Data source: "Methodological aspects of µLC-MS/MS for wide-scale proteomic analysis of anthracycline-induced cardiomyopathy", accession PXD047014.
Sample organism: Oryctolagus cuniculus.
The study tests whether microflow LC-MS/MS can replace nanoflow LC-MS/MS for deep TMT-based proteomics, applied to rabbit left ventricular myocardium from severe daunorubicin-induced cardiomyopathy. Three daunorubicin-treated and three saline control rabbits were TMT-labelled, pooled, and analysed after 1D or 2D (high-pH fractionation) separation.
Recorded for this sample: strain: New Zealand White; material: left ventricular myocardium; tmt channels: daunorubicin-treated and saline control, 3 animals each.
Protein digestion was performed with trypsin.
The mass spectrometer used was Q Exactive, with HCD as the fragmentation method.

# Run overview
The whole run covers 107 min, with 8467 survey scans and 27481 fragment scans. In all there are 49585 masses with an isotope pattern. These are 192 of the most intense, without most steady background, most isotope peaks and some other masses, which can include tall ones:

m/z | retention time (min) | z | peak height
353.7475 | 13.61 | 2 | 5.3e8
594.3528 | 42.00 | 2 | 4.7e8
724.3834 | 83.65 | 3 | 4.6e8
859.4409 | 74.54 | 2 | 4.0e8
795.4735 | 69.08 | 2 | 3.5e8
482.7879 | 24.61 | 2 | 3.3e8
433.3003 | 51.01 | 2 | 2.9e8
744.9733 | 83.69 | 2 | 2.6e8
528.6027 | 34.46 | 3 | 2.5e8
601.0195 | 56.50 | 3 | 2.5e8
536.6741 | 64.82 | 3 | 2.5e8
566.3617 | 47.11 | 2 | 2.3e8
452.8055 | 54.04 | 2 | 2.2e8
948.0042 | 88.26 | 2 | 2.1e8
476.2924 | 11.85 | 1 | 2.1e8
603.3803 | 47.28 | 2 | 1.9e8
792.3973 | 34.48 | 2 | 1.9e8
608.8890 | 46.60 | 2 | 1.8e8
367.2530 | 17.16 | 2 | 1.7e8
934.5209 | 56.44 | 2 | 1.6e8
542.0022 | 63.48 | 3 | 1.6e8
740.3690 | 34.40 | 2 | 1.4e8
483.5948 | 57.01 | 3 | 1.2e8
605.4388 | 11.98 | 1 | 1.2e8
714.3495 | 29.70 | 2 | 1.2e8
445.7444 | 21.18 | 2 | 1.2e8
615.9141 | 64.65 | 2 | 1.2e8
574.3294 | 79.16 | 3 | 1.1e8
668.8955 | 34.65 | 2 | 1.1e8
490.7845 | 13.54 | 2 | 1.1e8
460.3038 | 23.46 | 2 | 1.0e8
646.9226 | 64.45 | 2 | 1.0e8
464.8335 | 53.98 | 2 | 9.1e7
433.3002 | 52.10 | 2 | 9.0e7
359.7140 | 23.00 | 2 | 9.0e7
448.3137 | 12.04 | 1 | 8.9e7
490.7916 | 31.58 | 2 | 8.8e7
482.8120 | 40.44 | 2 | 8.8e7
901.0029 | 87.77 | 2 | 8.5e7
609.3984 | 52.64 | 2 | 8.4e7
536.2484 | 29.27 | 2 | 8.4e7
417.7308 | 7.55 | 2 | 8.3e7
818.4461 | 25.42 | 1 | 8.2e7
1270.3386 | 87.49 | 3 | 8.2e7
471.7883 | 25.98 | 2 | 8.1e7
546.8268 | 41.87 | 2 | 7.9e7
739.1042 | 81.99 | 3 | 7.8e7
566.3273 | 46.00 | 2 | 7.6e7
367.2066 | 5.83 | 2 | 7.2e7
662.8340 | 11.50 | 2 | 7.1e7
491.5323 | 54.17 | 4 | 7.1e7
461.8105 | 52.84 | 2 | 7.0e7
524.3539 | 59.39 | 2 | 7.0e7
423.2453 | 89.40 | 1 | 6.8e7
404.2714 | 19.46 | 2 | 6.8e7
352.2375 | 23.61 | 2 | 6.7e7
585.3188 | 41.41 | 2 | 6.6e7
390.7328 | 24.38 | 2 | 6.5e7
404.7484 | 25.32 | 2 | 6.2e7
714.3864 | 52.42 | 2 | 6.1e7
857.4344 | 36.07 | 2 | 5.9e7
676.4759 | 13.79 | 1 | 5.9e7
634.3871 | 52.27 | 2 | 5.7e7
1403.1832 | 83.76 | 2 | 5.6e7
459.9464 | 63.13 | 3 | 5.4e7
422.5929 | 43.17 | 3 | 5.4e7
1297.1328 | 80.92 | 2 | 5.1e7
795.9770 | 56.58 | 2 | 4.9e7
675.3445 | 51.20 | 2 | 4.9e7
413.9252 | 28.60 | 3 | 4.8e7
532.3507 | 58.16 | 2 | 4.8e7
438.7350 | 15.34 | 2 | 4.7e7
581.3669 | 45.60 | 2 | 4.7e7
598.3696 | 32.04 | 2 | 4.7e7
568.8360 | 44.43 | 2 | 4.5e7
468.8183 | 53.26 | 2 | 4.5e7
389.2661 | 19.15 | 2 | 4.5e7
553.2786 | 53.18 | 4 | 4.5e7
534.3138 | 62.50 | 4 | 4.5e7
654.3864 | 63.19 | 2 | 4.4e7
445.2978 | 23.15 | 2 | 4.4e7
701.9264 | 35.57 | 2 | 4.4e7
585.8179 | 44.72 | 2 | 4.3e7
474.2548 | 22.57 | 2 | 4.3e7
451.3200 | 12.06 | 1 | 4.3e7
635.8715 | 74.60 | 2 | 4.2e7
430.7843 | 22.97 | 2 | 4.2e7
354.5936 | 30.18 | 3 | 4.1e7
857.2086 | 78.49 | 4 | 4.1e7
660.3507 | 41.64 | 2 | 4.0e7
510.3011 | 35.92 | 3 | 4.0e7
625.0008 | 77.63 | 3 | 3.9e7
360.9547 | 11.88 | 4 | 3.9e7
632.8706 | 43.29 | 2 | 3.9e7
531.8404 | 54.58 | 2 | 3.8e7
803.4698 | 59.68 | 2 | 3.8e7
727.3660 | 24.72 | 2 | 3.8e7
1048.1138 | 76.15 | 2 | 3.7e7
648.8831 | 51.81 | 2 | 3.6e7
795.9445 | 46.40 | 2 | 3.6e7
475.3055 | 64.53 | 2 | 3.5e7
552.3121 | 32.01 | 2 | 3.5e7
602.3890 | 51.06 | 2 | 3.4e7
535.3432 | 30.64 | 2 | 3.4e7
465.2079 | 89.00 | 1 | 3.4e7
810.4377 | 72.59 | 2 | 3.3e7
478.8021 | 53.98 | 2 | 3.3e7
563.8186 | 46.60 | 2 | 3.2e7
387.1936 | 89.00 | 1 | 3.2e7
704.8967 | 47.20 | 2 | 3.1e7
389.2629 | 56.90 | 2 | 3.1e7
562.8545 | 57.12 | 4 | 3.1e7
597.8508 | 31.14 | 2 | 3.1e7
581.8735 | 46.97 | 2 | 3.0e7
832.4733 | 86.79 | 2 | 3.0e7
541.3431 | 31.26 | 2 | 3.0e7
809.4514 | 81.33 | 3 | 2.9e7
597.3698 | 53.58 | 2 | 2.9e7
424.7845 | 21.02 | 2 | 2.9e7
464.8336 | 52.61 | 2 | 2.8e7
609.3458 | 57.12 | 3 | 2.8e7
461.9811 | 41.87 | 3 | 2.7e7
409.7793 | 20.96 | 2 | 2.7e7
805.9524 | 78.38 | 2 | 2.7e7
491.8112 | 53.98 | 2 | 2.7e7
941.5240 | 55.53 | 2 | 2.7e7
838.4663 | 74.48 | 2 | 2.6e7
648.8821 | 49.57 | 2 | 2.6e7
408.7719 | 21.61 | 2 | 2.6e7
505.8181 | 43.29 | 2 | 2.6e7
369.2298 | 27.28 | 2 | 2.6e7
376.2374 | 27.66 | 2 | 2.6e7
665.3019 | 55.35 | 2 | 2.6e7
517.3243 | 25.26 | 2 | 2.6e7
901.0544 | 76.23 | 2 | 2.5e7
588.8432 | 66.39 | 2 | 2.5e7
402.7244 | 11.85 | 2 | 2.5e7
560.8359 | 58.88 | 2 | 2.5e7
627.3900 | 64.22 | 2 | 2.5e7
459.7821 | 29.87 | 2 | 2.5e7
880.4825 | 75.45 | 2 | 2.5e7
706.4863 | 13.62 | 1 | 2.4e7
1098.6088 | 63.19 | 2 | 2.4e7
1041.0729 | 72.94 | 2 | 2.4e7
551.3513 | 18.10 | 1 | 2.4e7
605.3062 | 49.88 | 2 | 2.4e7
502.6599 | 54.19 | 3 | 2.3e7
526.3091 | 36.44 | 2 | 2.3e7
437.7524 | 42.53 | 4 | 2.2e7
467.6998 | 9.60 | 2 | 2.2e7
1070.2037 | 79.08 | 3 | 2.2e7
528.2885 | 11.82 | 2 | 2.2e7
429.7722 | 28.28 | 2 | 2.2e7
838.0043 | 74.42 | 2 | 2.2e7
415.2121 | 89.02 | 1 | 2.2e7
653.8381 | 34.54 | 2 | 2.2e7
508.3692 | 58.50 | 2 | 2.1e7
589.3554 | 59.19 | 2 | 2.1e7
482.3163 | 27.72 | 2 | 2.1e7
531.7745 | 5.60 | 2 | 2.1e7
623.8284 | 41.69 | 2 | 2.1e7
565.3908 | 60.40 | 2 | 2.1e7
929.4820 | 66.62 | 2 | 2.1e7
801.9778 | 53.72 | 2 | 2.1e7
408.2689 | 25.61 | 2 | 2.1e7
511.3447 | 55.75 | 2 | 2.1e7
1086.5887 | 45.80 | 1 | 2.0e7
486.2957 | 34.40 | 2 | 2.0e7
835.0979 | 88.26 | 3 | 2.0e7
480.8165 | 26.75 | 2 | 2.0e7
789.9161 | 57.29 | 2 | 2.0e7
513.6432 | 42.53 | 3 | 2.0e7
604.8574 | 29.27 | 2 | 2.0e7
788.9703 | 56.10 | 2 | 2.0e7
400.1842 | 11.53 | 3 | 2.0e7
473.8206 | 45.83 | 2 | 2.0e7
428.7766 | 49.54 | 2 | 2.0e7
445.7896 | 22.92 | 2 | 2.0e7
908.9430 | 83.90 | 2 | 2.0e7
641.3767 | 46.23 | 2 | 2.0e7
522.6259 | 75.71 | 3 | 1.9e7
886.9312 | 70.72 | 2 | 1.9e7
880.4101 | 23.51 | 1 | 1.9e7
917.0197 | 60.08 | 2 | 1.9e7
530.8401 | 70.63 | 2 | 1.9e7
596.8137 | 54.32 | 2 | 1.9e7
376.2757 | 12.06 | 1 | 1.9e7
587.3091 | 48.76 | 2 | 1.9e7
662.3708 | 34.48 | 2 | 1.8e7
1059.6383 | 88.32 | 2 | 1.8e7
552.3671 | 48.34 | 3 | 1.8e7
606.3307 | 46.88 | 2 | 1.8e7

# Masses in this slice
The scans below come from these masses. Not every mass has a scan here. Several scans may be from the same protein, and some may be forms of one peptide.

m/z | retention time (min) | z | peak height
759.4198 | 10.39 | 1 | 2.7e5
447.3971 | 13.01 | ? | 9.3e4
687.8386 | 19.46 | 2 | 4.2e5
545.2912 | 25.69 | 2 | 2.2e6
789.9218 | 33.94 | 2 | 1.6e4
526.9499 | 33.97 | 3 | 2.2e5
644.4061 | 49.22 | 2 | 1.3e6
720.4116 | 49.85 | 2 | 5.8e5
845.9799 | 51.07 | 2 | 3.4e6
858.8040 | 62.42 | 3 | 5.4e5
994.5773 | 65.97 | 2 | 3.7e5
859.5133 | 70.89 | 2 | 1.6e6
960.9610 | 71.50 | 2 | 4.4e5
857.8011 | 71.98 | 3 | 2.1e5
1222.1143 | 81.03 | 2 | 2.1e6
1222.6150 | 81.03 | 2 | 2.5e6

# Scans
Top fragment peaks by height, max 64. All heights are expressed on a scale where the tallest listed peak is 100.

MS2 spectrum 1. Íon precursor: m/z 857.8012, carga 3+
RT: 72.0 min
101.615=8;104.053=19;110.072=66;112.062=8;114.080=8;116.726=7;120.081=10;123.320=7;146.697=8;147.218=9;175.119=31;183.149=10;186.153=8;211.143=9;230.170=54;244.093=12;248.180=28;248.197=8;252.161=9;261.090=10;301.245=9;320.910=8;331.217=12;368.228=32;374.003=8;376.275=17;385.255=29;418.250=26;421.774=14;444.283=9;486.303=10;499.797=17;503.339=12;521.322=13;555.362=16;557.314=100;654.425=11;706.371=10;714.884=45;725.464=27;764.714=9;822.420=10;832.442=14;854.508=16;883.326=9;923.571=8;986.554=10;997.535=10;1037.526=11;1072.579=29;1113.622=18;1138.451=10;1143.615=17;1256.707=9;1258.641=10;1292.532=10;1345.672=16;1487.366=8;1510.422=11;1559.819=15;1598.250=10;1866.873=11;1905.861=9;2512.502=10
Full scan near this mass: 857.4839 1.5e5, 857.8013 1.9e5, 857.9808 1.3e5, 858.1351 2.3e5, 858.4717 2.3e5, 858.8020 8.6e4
Peptide matches:
1. [+229.1629]-RVVQSAQDLSDASMEAVGIPLR, confident, 99%
From: Sorbin and SH3 domain containing 1 (SORBS1, G1T5V5)
Peak assignments:
175.119  y1
385.255  y3
555.362  y5
654.425  y6
725.464  y7
854.508  y8
1072.579  y10
1143.615  y11
1258.641  y12
1345.672  y13
499.797  b7^2+
1113.622  b8
557.314  b8^2+
714.884  b11^2+
1037.526  b18^2+
368.228  y3-17
706.371  b11-17^2+
183.149  int. IP-28
211.143  int. IP
244.093  int. QD
261.090  int. ME
104.053  imm. M
230.170  whole tag

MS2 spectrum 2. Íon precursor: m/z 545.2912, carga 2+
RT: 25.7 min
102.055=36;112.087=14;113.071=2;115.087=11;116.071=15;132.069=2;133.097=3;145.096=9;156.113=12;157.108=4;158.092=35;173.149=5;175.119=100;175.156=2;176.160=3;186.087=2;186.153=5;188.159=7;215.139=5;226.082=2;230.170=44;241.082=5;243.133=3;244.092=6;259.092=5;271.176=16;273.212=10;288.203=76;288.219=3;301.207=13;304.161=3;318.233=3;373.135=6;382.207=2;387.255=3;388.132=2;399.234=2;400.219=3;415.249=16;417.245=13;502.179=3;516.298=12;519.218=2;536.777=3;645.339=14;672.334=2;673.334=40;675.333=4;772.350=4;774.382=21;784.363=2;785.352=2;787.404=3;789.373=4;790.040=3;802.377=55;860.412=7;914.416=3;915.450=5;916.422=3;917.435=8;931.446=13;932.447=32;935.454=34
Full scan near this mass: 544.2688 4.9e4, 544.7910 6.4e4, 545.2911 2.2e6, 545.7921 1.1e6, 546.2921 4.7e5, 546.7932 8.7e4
Peptide matches:
1. [+229.1629]-ANEEELR, tentative, 60%
From: 26S proteasome non-ATPase regulatory subunit 6 (PSMD6, G1U115), if the peptide is right
Peak assignments:
175.119  y1
288.203  y2
417.245  y3
675.333  y5
789.373  y6
301.207  b1
415.249  b2
673.334  b4
802.377  b5
157.108  y1-18
158.092  y1-17
271.176  y2-17
399.234  y3-18
400.219  y3-17
772.350  y6-17
784.363  b5-18
785.352  b5-17
273.212  a1
387.255  a2
516.298  a3
645.339  a4
774.382  a5
536.777  precursor-17^2+
215.139  int. EL-28
226.082  int. NE-18
241.082  int. EE-18
243.133  int. EL
244.092  int. NE
259.092  int. EE
373.135  int. NEE
388.132  int. EEE
502.179  int. NEEE
102.055  imm. E
112.087  imm. R-17
230.170  whole tag

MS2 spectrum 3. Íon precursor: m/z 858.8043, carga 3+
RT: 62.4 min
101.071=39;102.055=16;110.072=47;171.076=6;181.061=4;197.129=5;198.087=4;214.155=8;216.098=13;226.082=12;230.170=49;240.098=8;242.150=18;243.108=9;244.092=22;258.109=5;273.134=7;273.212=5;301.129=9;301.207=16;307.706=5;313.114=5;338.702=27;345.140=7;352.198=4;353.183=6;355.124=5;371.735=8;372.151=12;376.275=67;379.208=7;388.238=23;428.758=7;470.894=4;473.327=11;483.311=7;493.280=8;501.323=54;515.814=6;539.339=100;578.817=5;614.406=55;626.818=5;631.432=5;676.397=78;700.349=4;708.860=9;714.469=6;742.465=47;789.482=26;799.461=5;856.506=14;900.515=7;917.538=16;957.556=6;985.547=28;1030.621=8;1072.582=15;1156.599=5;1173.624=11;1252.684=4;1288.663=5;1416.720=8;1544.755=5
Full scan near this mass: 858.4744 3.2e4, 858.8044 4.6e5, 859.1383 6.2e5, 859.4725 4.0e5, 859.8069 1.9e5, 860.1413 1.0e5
Peptide matches:
1. [+229.1629]-ASLLQNESTNEQLQIHYK[+229.1629], confident, 99%
From: COP9 signalosome complex subunit 4 (COPS4, A0A5F9C9X1)
Peak assignments:
376.275  y1
539.339  y2
676.397  y3
338.702  y3^2+
789.482  y4
917.538  y5
1030.621  y6
515.814  y6^2+
301.207  b1
388.238  b2
501.323  b3
614.406  b4
742.465  b5
856.506  b6
985.547  b7
1072.582  b8
1173.624  b9
1416.720  b11
900.515  y5-17
483.311  b3-18
1156.599  b9-17
273.212  a1
473.327  a3
714.469  a5
957.556  a7
198.087  int. TN-18
214.155  int. LQ-28
216.098  int. TN
226.082  int. NE-18
240.098  int. EQ-18
242.150  int. LQ
243.108  int. QN
244.092  int. NE
258.109  int. EQ
273.134  int. HY-28
301.129  int. HY
345.140  int. TNE
372.151  int. QNE
379.208  int. QIH
101.071  imm. Q
102.055  imm. E
110.072  imm. H
230.170  whole tag

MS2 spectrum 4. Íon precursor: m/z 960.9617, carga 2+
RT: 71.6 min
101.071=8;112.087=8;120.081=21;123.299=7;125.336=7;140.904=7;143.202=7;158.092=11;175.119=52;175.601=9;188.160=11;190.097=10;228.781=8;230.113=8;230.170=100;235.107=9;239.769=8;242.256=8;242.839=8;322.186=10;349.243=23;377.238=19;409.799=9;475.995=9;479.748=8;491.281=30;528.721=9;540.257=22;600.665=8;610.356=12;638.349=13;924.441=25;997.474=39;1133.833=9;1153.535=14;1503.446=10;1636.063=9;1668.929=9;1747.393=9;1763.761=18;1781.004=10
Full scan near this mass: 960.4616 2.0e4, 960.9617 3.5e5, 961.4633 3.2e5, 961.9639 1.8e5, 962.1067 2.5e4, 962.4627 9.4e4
Peptide matches:
1. [+229.1629]-FNFNGDTQVEMSFR, confident, 99%
From: Sorbin and SH3 domain containing 1 (SORBS1, G1T5V5)
Peak assignments:
175.119  y1
322.186  y2
540.257  y4
997.474  y8
377.238  b1
491.281  b2
638.349  b3
924.441  b6
1153.535  b8
158.092  y1-17
349.243  a1
610.356  a3
230.113  int. TQ
235.107  int. SF
101.071  imm. Q
112.087  imm. R-17
120.081  imm. F
230.170  whole tag

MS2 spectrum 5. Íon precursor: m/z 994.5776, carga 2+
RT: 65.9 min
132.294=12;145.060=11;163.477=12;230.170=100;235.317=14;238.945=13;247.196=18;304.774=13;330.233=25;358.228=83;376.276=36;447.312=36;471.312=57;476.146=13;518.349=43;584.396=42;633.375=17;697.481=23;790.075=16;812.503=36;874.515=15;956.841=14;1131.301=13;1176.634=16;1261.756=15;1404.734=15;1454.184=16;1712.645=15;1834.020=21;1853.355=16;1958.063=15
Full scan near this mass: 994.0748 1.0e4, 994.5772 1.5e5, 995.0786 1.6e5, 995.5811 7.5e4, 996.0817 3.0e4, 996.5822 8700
Peptide matches:
1. [+229.1629]-QLLLDSQSQLDAAK[+229.1629], confident, 99%
From: Ribosome binding protein 1 (RRBP1, A0A5F9C7H8)
Peak assignments:
376.276  y1
447.312  y2
518.349  y3
633.375  y4
874.515  y6
1176.634  y9
1404.734  y11
358.228  b1
471.312  b2
584.396  b3
697.481  b4
812.503  b5
330.233  a1
230.170  whole tag

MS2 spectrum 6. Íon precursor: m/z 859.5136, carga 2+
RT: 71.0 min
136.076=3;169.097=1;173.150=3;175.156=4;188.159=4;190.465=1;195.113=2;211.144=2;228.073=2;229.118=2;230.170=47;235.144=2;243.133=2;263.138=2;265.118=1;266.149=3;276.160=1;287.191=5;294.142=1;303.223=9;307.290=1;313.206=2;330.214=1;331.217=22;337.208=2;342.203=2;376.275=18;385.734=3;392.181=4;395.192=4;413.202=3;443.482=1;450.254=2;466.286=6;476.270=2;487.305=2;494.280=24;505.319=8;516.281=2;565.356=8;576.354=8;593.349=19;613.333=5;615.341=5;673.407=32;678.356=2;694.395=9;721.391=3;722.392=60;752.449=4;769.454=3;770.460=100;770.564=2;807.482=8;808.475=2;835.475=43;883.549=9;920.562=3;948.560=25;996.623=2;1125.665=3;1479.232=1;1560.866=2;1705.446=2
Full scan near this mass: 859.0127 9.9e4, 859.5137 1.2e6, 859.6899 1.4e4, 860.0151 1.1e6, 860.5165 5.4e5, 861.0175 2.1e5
Peptide matches:
1. [+229.1629]-TYVELLPPAEK[+229.1629], confident, 99%
From: Sorbin and SH3 domain containing 1 (SORBS1, G1T5V5)
Peak assignments:
376.275  y1
505.319  y2
576.354  y3
673.407  y4
770.460  y5
385.734  y5^2+
883.549  y6
996.623  y7
1125.665  y8
331.217  b1
494.280  b2
593.349  b3
722.392  b4
835.475  b5
948.560  b6
487.305  y2-18
752.449  y5-18
476.270  b2-18
303.223  a1
466.286  a2
565.356  a3
694.395  a4
807.482  a5
920.562  a6
169.097  int. PA
195.113  int. PP
211.144  int. LP
229.118  int. VE
235.144  int. YV-28
243.133  int. EL
263.138  int. YV
266.149  int. PPA
342.203  int. VEL
392.181  int. YVE
395.192  int. PPAE
136.076  imm. Y
230.170  whole tag

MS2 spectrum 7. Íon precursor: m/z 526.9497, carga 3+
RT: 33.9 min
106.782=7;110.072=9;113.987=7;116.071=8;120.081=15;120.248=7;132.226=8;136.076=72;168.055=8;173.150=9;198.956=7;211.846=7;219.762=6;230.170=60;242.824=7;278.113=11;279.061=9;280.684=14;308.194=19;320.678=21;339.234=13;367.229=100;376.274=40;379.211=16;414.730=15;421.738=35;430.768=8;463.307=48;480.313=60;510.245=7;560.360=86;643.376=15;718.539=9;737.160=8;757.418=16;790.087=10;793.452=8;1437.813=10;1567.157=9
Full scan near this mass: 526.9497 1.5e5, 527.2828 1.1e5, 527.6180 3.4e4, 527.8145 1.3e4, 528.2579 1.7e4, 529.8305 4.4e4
Peptide matches:
1. [+229.1629]-HIYNM[+15.9949]DPSK[+229.1629], confident, 99%
From: Laminin subunit alpha-4 (LAMA4, G1SXN3)
Peak assignments:
376.274  y1
463.307  y2
560.360  y3
280.684  y3^2+
367.229  b1
480.313  b2
643.376  b3
757.418  b4
379.211  b4^2+
510.245  b6^2+
339.234  a1
278.113  int. YN
110.072  imm. H
136.076  imm. Y
230.170  whole tag

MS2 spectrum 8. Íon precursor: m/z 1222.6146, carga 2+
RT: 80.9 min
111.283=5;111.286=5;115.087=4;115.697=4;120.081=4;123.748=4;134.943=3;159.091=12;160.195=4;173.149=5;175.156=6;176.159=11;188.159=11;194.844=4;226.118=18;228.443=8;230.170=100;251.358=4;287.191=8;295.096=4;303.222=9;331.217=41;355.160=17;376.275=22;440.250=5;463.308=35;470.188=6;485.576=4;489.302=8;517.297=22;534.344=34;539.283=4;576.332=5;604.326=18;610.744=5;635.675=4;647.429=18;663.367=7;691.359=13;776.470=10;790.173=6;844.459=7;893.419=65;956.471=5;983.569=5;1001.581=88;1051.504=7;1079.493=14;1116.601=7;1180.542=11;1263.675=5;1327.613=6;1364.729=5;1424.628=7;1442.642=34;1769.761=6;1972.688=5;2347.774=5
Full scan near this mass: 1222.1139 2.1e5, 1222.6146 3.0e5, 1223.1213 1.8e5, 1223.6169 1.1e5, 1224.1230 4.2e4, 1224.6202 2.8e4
Peptide matches:
1. [+229.1629]-TWSSSDWTFDPQELASK[+229.1629] at M+1, confident, 99%
From: Kynurenine--oxoglutarate transaminase 3 (KYAT3, A0A5F9CC31)
Peak assignments:
376.275  y1
463.308  y2
534.344  y3
647.429  y4
776.470  y5
1001.581  y7
1116.601  y8
1263.675  y9
1364.729  y10
331.217  b1
517.297  b2
604.326  b3
691.359  b4
893.419  b6
1079.493  b7
1180.542  b8
1327.613  b9
1442.642  b10
983.569  y7-18
1424.628  b10-18
303.222  a1
489.302  a2
576.332  a3
663.367  a4
1051.504  a7
226.118  int. PQ
355.160  int. PQE
470.188  int. DPQE
539.283  int. PQELA
120.081  imm. F
159.091  imm. W
230.170  whole tag

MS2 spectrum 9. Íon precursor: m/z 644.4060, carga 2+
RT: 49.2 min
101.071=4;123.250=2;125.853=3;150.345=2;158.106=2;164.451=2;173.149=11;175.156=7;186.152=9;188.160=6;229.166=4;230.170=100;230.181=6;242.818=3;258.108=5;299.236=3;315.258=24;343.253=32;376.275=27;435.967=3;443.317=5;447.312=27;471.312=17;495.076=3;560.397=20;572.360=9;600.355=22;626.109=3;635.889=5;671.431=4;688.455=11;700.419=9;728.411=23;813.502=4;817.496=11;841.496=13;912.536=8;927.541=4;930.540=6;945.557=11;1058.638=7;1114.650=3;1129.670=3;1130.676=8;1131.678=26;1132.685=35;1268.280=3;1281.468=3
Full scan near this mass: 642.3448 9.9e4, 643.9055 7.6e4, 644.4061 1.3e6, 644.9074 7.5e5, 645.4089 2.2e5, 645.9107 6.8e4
Peptide matches:
1. [+229.1629]-LQEQLAK[+229.1629], confident, 99%
From: Ribosome binding protein 1 (RRBP1, A0A5F9C7H8)
Peak assignments:
376.275  y1
447.312  y2
560.397  y3
688.455  y4
817.496  y5
945.557  y6
343.253  b1
471.312  b2
600.355  b3
728.411  b4
841.496  b5
912.536  b6
671.431  y4-17
927.541  y6-18
315.258  a1
443.317  a2
572.360  a3
700.419  a4
813.502  a5
635.889  precursor-17^2+
258.108  int. QE
101.071  imm. Q
230.170  whole tag

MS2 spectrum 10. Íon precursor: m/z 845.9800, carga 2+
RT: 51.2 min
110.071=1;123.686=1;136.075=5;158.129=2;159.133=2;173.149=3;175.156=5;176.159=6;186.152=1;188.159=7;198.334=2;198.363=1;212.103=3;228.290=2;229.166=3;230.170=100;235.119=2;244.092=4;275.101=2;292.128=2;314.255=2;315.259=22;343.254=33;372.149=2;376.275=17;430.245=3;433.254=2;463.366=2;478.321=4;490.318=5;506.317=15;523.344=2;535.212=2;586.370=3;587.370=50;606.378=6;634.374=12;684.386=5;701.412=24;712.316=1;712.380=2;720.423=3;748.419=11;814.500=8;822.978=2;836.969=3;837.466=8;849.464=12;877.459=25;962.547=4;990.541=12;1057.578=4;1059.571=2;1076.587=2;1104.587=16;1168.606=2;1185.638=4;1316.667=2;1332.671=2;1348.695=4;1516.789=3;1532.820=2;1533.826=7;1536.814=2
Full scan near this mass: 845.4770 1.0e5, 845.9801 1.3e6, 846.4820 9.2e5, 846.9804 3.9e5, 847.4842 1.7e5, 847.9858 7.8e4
Peptide matches:
1. [+229.1629]-LYQNEINPNK[+229.1629], confident, 99%
From: Kynurenine--oxoglutarate transaminase 3 (KYAT3, A0A5F9CC31)
Peak assignments:
376.275  y1
490.318  y2
587.370  y3
701.412  y4
814.500  y5
1057.578  y7
1185.638  y8
1348.695  y9
343.254  b1
506.317  b2
634.374  b3
748.419  b4
877.459  b5
990.541  b6
1104.587  b7
684.386  y4-17
1168.606  y8-17
315.259  a1
478.321  a2
606.378  a3
720.423  a4
849.464  a5
962.547  a6
1076.587  a7
836.969  precursor-18^2+
837.466  precursor-17^2+
212.103  int. NP
244.092  int. NE
292.128  int. YQ
372.149  int. QNE
535.212  int. YQNE
136.075  imm. Y
230.170  whole tag

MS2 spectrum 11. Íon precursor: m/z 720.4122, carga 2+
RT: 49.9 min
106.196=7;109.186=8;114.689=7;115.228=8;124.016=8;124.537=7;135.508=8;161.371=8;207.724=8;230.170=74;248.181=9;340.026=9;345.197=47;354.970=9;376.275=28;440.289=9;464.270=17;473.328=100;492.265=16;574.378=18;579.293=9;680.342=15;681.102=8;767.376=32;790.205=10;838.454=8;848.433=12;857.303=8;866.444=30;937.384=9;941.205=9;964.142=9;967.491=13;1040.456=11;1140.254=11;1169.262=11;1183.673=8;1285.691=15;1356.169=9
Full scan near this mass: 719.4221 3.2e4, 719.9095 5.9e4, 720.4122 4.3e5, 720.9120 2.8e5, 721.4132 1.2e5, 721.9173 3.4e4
Peptide matches:
1. [+229.1629]-DFSTSVTPK[+229.1629], confident, 99%
From: Laminin subunit alpha-4 (LAMA4, G1SXN3)
Peak assignments:
376.275  y1
473.328  y2
574.378  y3
345.197  b1
492.265  b2
579.293  b3
680.342  b4
767.376  b5
866.444  b6
967.491  b7
848.433  b6-18
464.270  a2
838.454  a6
230.170  whole tag

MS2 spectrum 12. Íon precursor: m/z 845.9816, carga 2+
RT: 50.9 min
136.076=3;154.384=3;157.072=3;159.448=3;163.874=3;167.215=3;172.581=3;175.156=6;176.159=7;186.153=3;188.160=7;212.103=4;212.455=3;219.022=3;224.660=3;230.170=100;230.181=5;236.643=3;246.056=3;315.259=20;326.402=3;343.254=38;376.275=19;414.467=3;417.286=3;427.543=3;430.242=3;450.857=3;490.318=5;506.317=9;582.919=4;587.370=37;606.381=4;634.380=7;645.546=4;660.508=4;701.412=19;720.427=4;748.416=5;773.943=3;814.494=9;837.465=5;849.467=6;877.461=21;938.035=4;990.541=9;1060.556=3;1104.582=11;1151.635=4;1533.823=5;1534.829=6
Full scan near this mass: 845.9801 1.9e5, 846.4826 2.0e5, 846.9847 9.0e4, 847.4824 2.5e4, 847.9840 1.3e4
Same precursor as scan 10 and at about the same time. Recurring here: scan 10's b5, b6, b7, y1, y2, y3, y4 and y5.
Peptide matches:
1. [+229.1629]-LYQNEINPNK[+229.1629], confident, 99%
From: Kynurenine--oxoglutarate transaminase 3 (KYAT3, A0A5F9CC31)
Peak assignments:
376.275  y1
490.318  y2
587.370  y3
701.412  y4
814.494  y5
343.254  b1
506.317  b2
634.380  b3
748.416  b4
877.461  b5
990.541  b6
1104.582  b7
315.259  a1
606.381  a3
720.427  a4
849.467  a5
837.465  precursor-17^2+
212.103  int. NP
136.076  imm. Y
230.170  whole tag

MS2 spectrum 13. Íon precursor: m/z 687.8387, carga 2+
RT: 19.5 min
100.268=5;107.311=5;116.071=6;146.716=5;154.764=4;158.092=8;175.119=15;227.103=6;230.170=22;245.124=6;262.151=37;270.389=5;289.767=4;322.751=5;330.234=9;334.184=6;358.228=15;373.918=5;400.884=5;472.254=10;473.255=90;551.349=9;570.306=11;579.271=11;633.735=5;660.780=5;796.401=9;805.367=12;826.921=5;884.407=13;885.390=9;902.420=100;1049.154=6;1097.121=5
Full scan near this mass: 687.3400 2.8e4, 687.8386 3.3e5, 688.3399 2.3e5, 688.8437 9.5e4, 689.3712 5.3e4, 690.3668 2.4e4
Peptide matches:
1. [+229.1629]-QDPPETSESR, confident, 99%
From: Laminin subunit alpha-4 (LAMA4, G1SXN3)
Peak assignments:
175.119  y1
262.151  y2
579.271  y5
805.367  y7
902.420  y8
358.228  b1
473.255  b2
570.306  b3
796.401  b5
158.092  y1-17
245.124  y2-17
884.407  y8-18
885.390  y8-17
330.234  a1
227.103  int. PE
230.170  whole tag

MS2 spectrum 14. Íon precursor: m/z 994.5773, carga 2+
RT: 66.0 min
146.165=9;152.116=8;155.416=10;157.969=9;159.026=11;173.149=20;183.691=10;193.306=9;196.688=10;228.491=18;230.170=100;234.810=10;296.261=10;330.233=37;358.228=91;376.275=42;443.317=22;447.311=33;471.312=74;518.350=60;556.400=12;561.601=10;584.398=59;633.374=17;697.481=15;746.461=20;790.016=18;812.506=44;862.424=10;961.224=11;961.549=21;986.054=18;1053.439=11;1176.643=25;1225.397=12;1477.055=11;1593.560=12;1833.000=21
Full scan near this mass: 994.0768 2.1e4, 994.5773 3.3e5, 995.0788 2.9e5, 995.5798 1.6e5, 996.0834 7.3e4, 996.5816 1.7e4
Same precursor as scan 5 and at about the same time. Shared peaks include scan 5's b3, b4, b5, y1, y2, y3, y4 and y9.
Peptide matches:
1. [+229.1629]-QLLLDSQSQLDAAK[+229.1629], confident, 99%
From: Ribosome binding protein 1 (RRBP1, A0A5F9C7H8)
Peak assignments:
376.275  y1
447.311  y2
518.350  y3
633.374  y4
746.461  y5
961.549  y7
1176.643  y9
358.228  b1
471.312  b2
584.398  b3
697.481  b4
812.506  b5
330.233  a1
443.317  a2
556.400  a3
986.054  precursor-17^2+
230.170  whole tag

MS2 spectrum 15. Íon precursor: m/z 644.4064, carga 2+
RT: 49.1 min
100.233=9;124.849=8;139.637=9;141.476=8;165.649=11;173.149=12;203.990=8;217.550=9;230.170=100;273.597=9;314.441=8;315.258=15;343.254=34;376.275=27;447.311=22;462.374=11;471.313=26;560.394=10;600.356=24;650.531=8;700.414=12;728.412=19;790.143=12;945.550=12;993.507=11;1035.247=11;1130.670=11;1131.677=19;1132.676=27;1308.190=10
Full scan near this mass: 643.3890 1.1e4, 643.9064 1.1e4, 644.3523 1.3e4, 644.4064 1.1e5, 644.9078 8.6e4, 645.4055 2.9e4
Same precursor as scan 9 and at about the same time. Shared peaks include scan 9's b1, b2, b3, b4, y1, y2, y3 and y6.
Peptide matches:
1. [+229.1629]-LQEQLAK[+229.1629], confident, 99%
From: Ribosome binding protein 1 (RRBP1, A0A5F9C7H8)
Peak assignments:
376.275  y1
447.311  y2
560.394  y3
945.550  y6
343.254  b1
471.313  b2
600.356  b3
728.412  b4
315.258  a1
700.414  a4
230.170  whole tag

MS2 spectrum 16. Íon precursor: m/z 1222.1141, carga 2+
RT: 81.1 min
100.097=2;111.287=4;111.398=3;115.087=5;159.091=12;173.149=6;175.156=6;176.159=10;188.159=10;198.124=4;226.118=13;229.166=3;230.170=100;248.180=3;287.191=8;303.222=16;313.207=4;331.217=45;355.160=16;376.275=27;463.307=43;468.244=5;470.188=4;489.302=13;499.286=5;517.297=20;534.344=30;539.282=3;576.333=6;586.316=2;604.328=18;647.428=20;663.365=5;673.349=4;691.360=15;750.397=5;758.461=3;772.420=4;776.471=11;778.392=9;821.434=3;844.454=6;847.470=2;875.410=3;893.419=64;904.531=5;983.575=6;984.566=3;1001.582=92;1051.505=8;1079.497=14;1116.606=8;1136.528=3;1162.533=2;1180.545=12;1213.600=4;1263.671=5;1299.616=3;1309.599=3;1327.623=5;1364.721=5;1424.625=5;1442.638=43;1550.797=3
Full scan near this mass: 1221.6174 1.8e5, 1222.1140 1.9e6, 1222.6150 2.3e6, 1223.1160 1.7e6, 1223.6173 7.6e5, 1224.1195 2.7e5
Peptide matches:
1. [+229.1629]-TWSSSDWTFDPQELASK[+229.1629], confident, 99%
From: Kynurenine--oxoglutarate transaminase 3 (KYAT3, A0A5F9CC31)
Peak assignments:
376.275  y1
463.307  y2
534.344  y3
647.428  y4
776.471  y5
904.531  y6
1001.582  y7
1116.606  y8
1263.671  y9
1364.721  y10
1550.797  y11
331.217  b1
517.297  b2
604.328  b3
691.360  b4
778.392  b5
893.419  b6
1079.497  b7
1180.545  b8
1327.623  b9
1442.638  b10
758.461  y5-18
983.575  y7-18
499.286  b2-18
586.316  b3-18
673.349  b4-18
875.410  b6-18
1162.533  b8-18
1309.599  b9-18
1424.625  b10-18
303.222  a1
489.302  a2
576.333  a3
663.365  a4
750.397  a5
1051.505  a7
1299.616  a9
1213.600  precursor-17^2+
198.124  int. PQ-28
226.118  int. PQ
355.160  int. PQE
468.244  int. PQEL
470.188  int. DPQE
539.282  int. PQELA
159.091  imm. W
230.170  whole tag

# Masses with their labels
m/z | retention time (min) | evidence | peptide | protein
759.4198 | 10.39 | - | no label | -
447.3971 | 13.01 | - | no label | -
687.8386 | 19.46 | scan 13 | [+229.1629]-QDPPETSESR | LAMA4
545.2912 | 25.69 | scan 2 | [+229.1629]-ANEEELR (uncertain) | PSMD6, if the peptide is right
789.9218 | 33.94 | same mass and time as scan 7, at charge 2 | [+229.1629]-HIYNM[+15.9949]DPSK[+229.1629] | LAMA4
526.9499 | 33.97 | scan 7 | [+229.1629]-HIYNM[+15.9949]DPSK[+229.1629] | LAMA4
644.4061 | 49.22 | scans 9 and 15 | [+229.1629]-LQEQLAK[+229.1629] | RRBP1
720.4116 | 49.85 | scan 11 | [+229.1629]-DFSTSVTPK[+229.1629] | LAMA4
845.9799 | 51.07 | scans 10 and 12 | [+229.1629]-LYQNEINPNK[+229.1629] | KYAT3
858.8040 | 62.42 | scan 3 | [+229.1629]-ASLLQNESTNEQLQIHYK[+229.1629] | COPS4
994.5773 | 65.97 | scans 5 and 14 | [+229.1629]-QLLLDSQSQLDAAK[+229.1629] | RRBP1
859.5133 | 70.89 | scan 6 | [+229.1629]-TYVELLPPAEK[+229.1629] | SORBS1
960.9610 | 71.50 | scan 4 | [+229.1629]-FNFNGDTQVEMSFR | SORBS1
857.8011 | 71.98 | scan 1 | [+229.1629]-RVVQSAQDLSDASMEAVGIPLR | SORBS1
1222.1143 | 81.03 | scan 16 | [+229.1629]-TWSSSDWTFDPQELASK[+229.1629] | KYAT3
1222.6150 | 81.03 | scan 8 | [+229.1629]-TWSSSDWTFDPQELASK[+229.1629] at M+1 | KYAT3

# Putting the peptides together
- Scans 1, 4 and 6: 3 peptides of Sorbin and SH3 domain containing 1 (SORBS1, G1T5V5). These scans cover residues 366-387, 800-810 and 831-844 of its 1267 residues.
- Scans 5, 9, 14 and 15: 2 peptides of Ribosome binding protein 1 (RRBP1, A0A5F9C7H8). These scans cover residues 1124-1137 and 1281-1287 of its 1378 residues.
- Scans 7, 11 and 13: 3 peptides of Laminin subunit alpha-4 (LAMA4, G1SXN3). These scans cover residues 45-54, 932-940 and 1624-1632 of its 1732 residues.
- Scans 8, 10, 12 and 16: 2 peptides of Kynurenine--oxoglutarate transaminase 3 (KYAT3, A0A5F9CC31). These scans cover residues 117-126 and 187-203 of its 470 residues.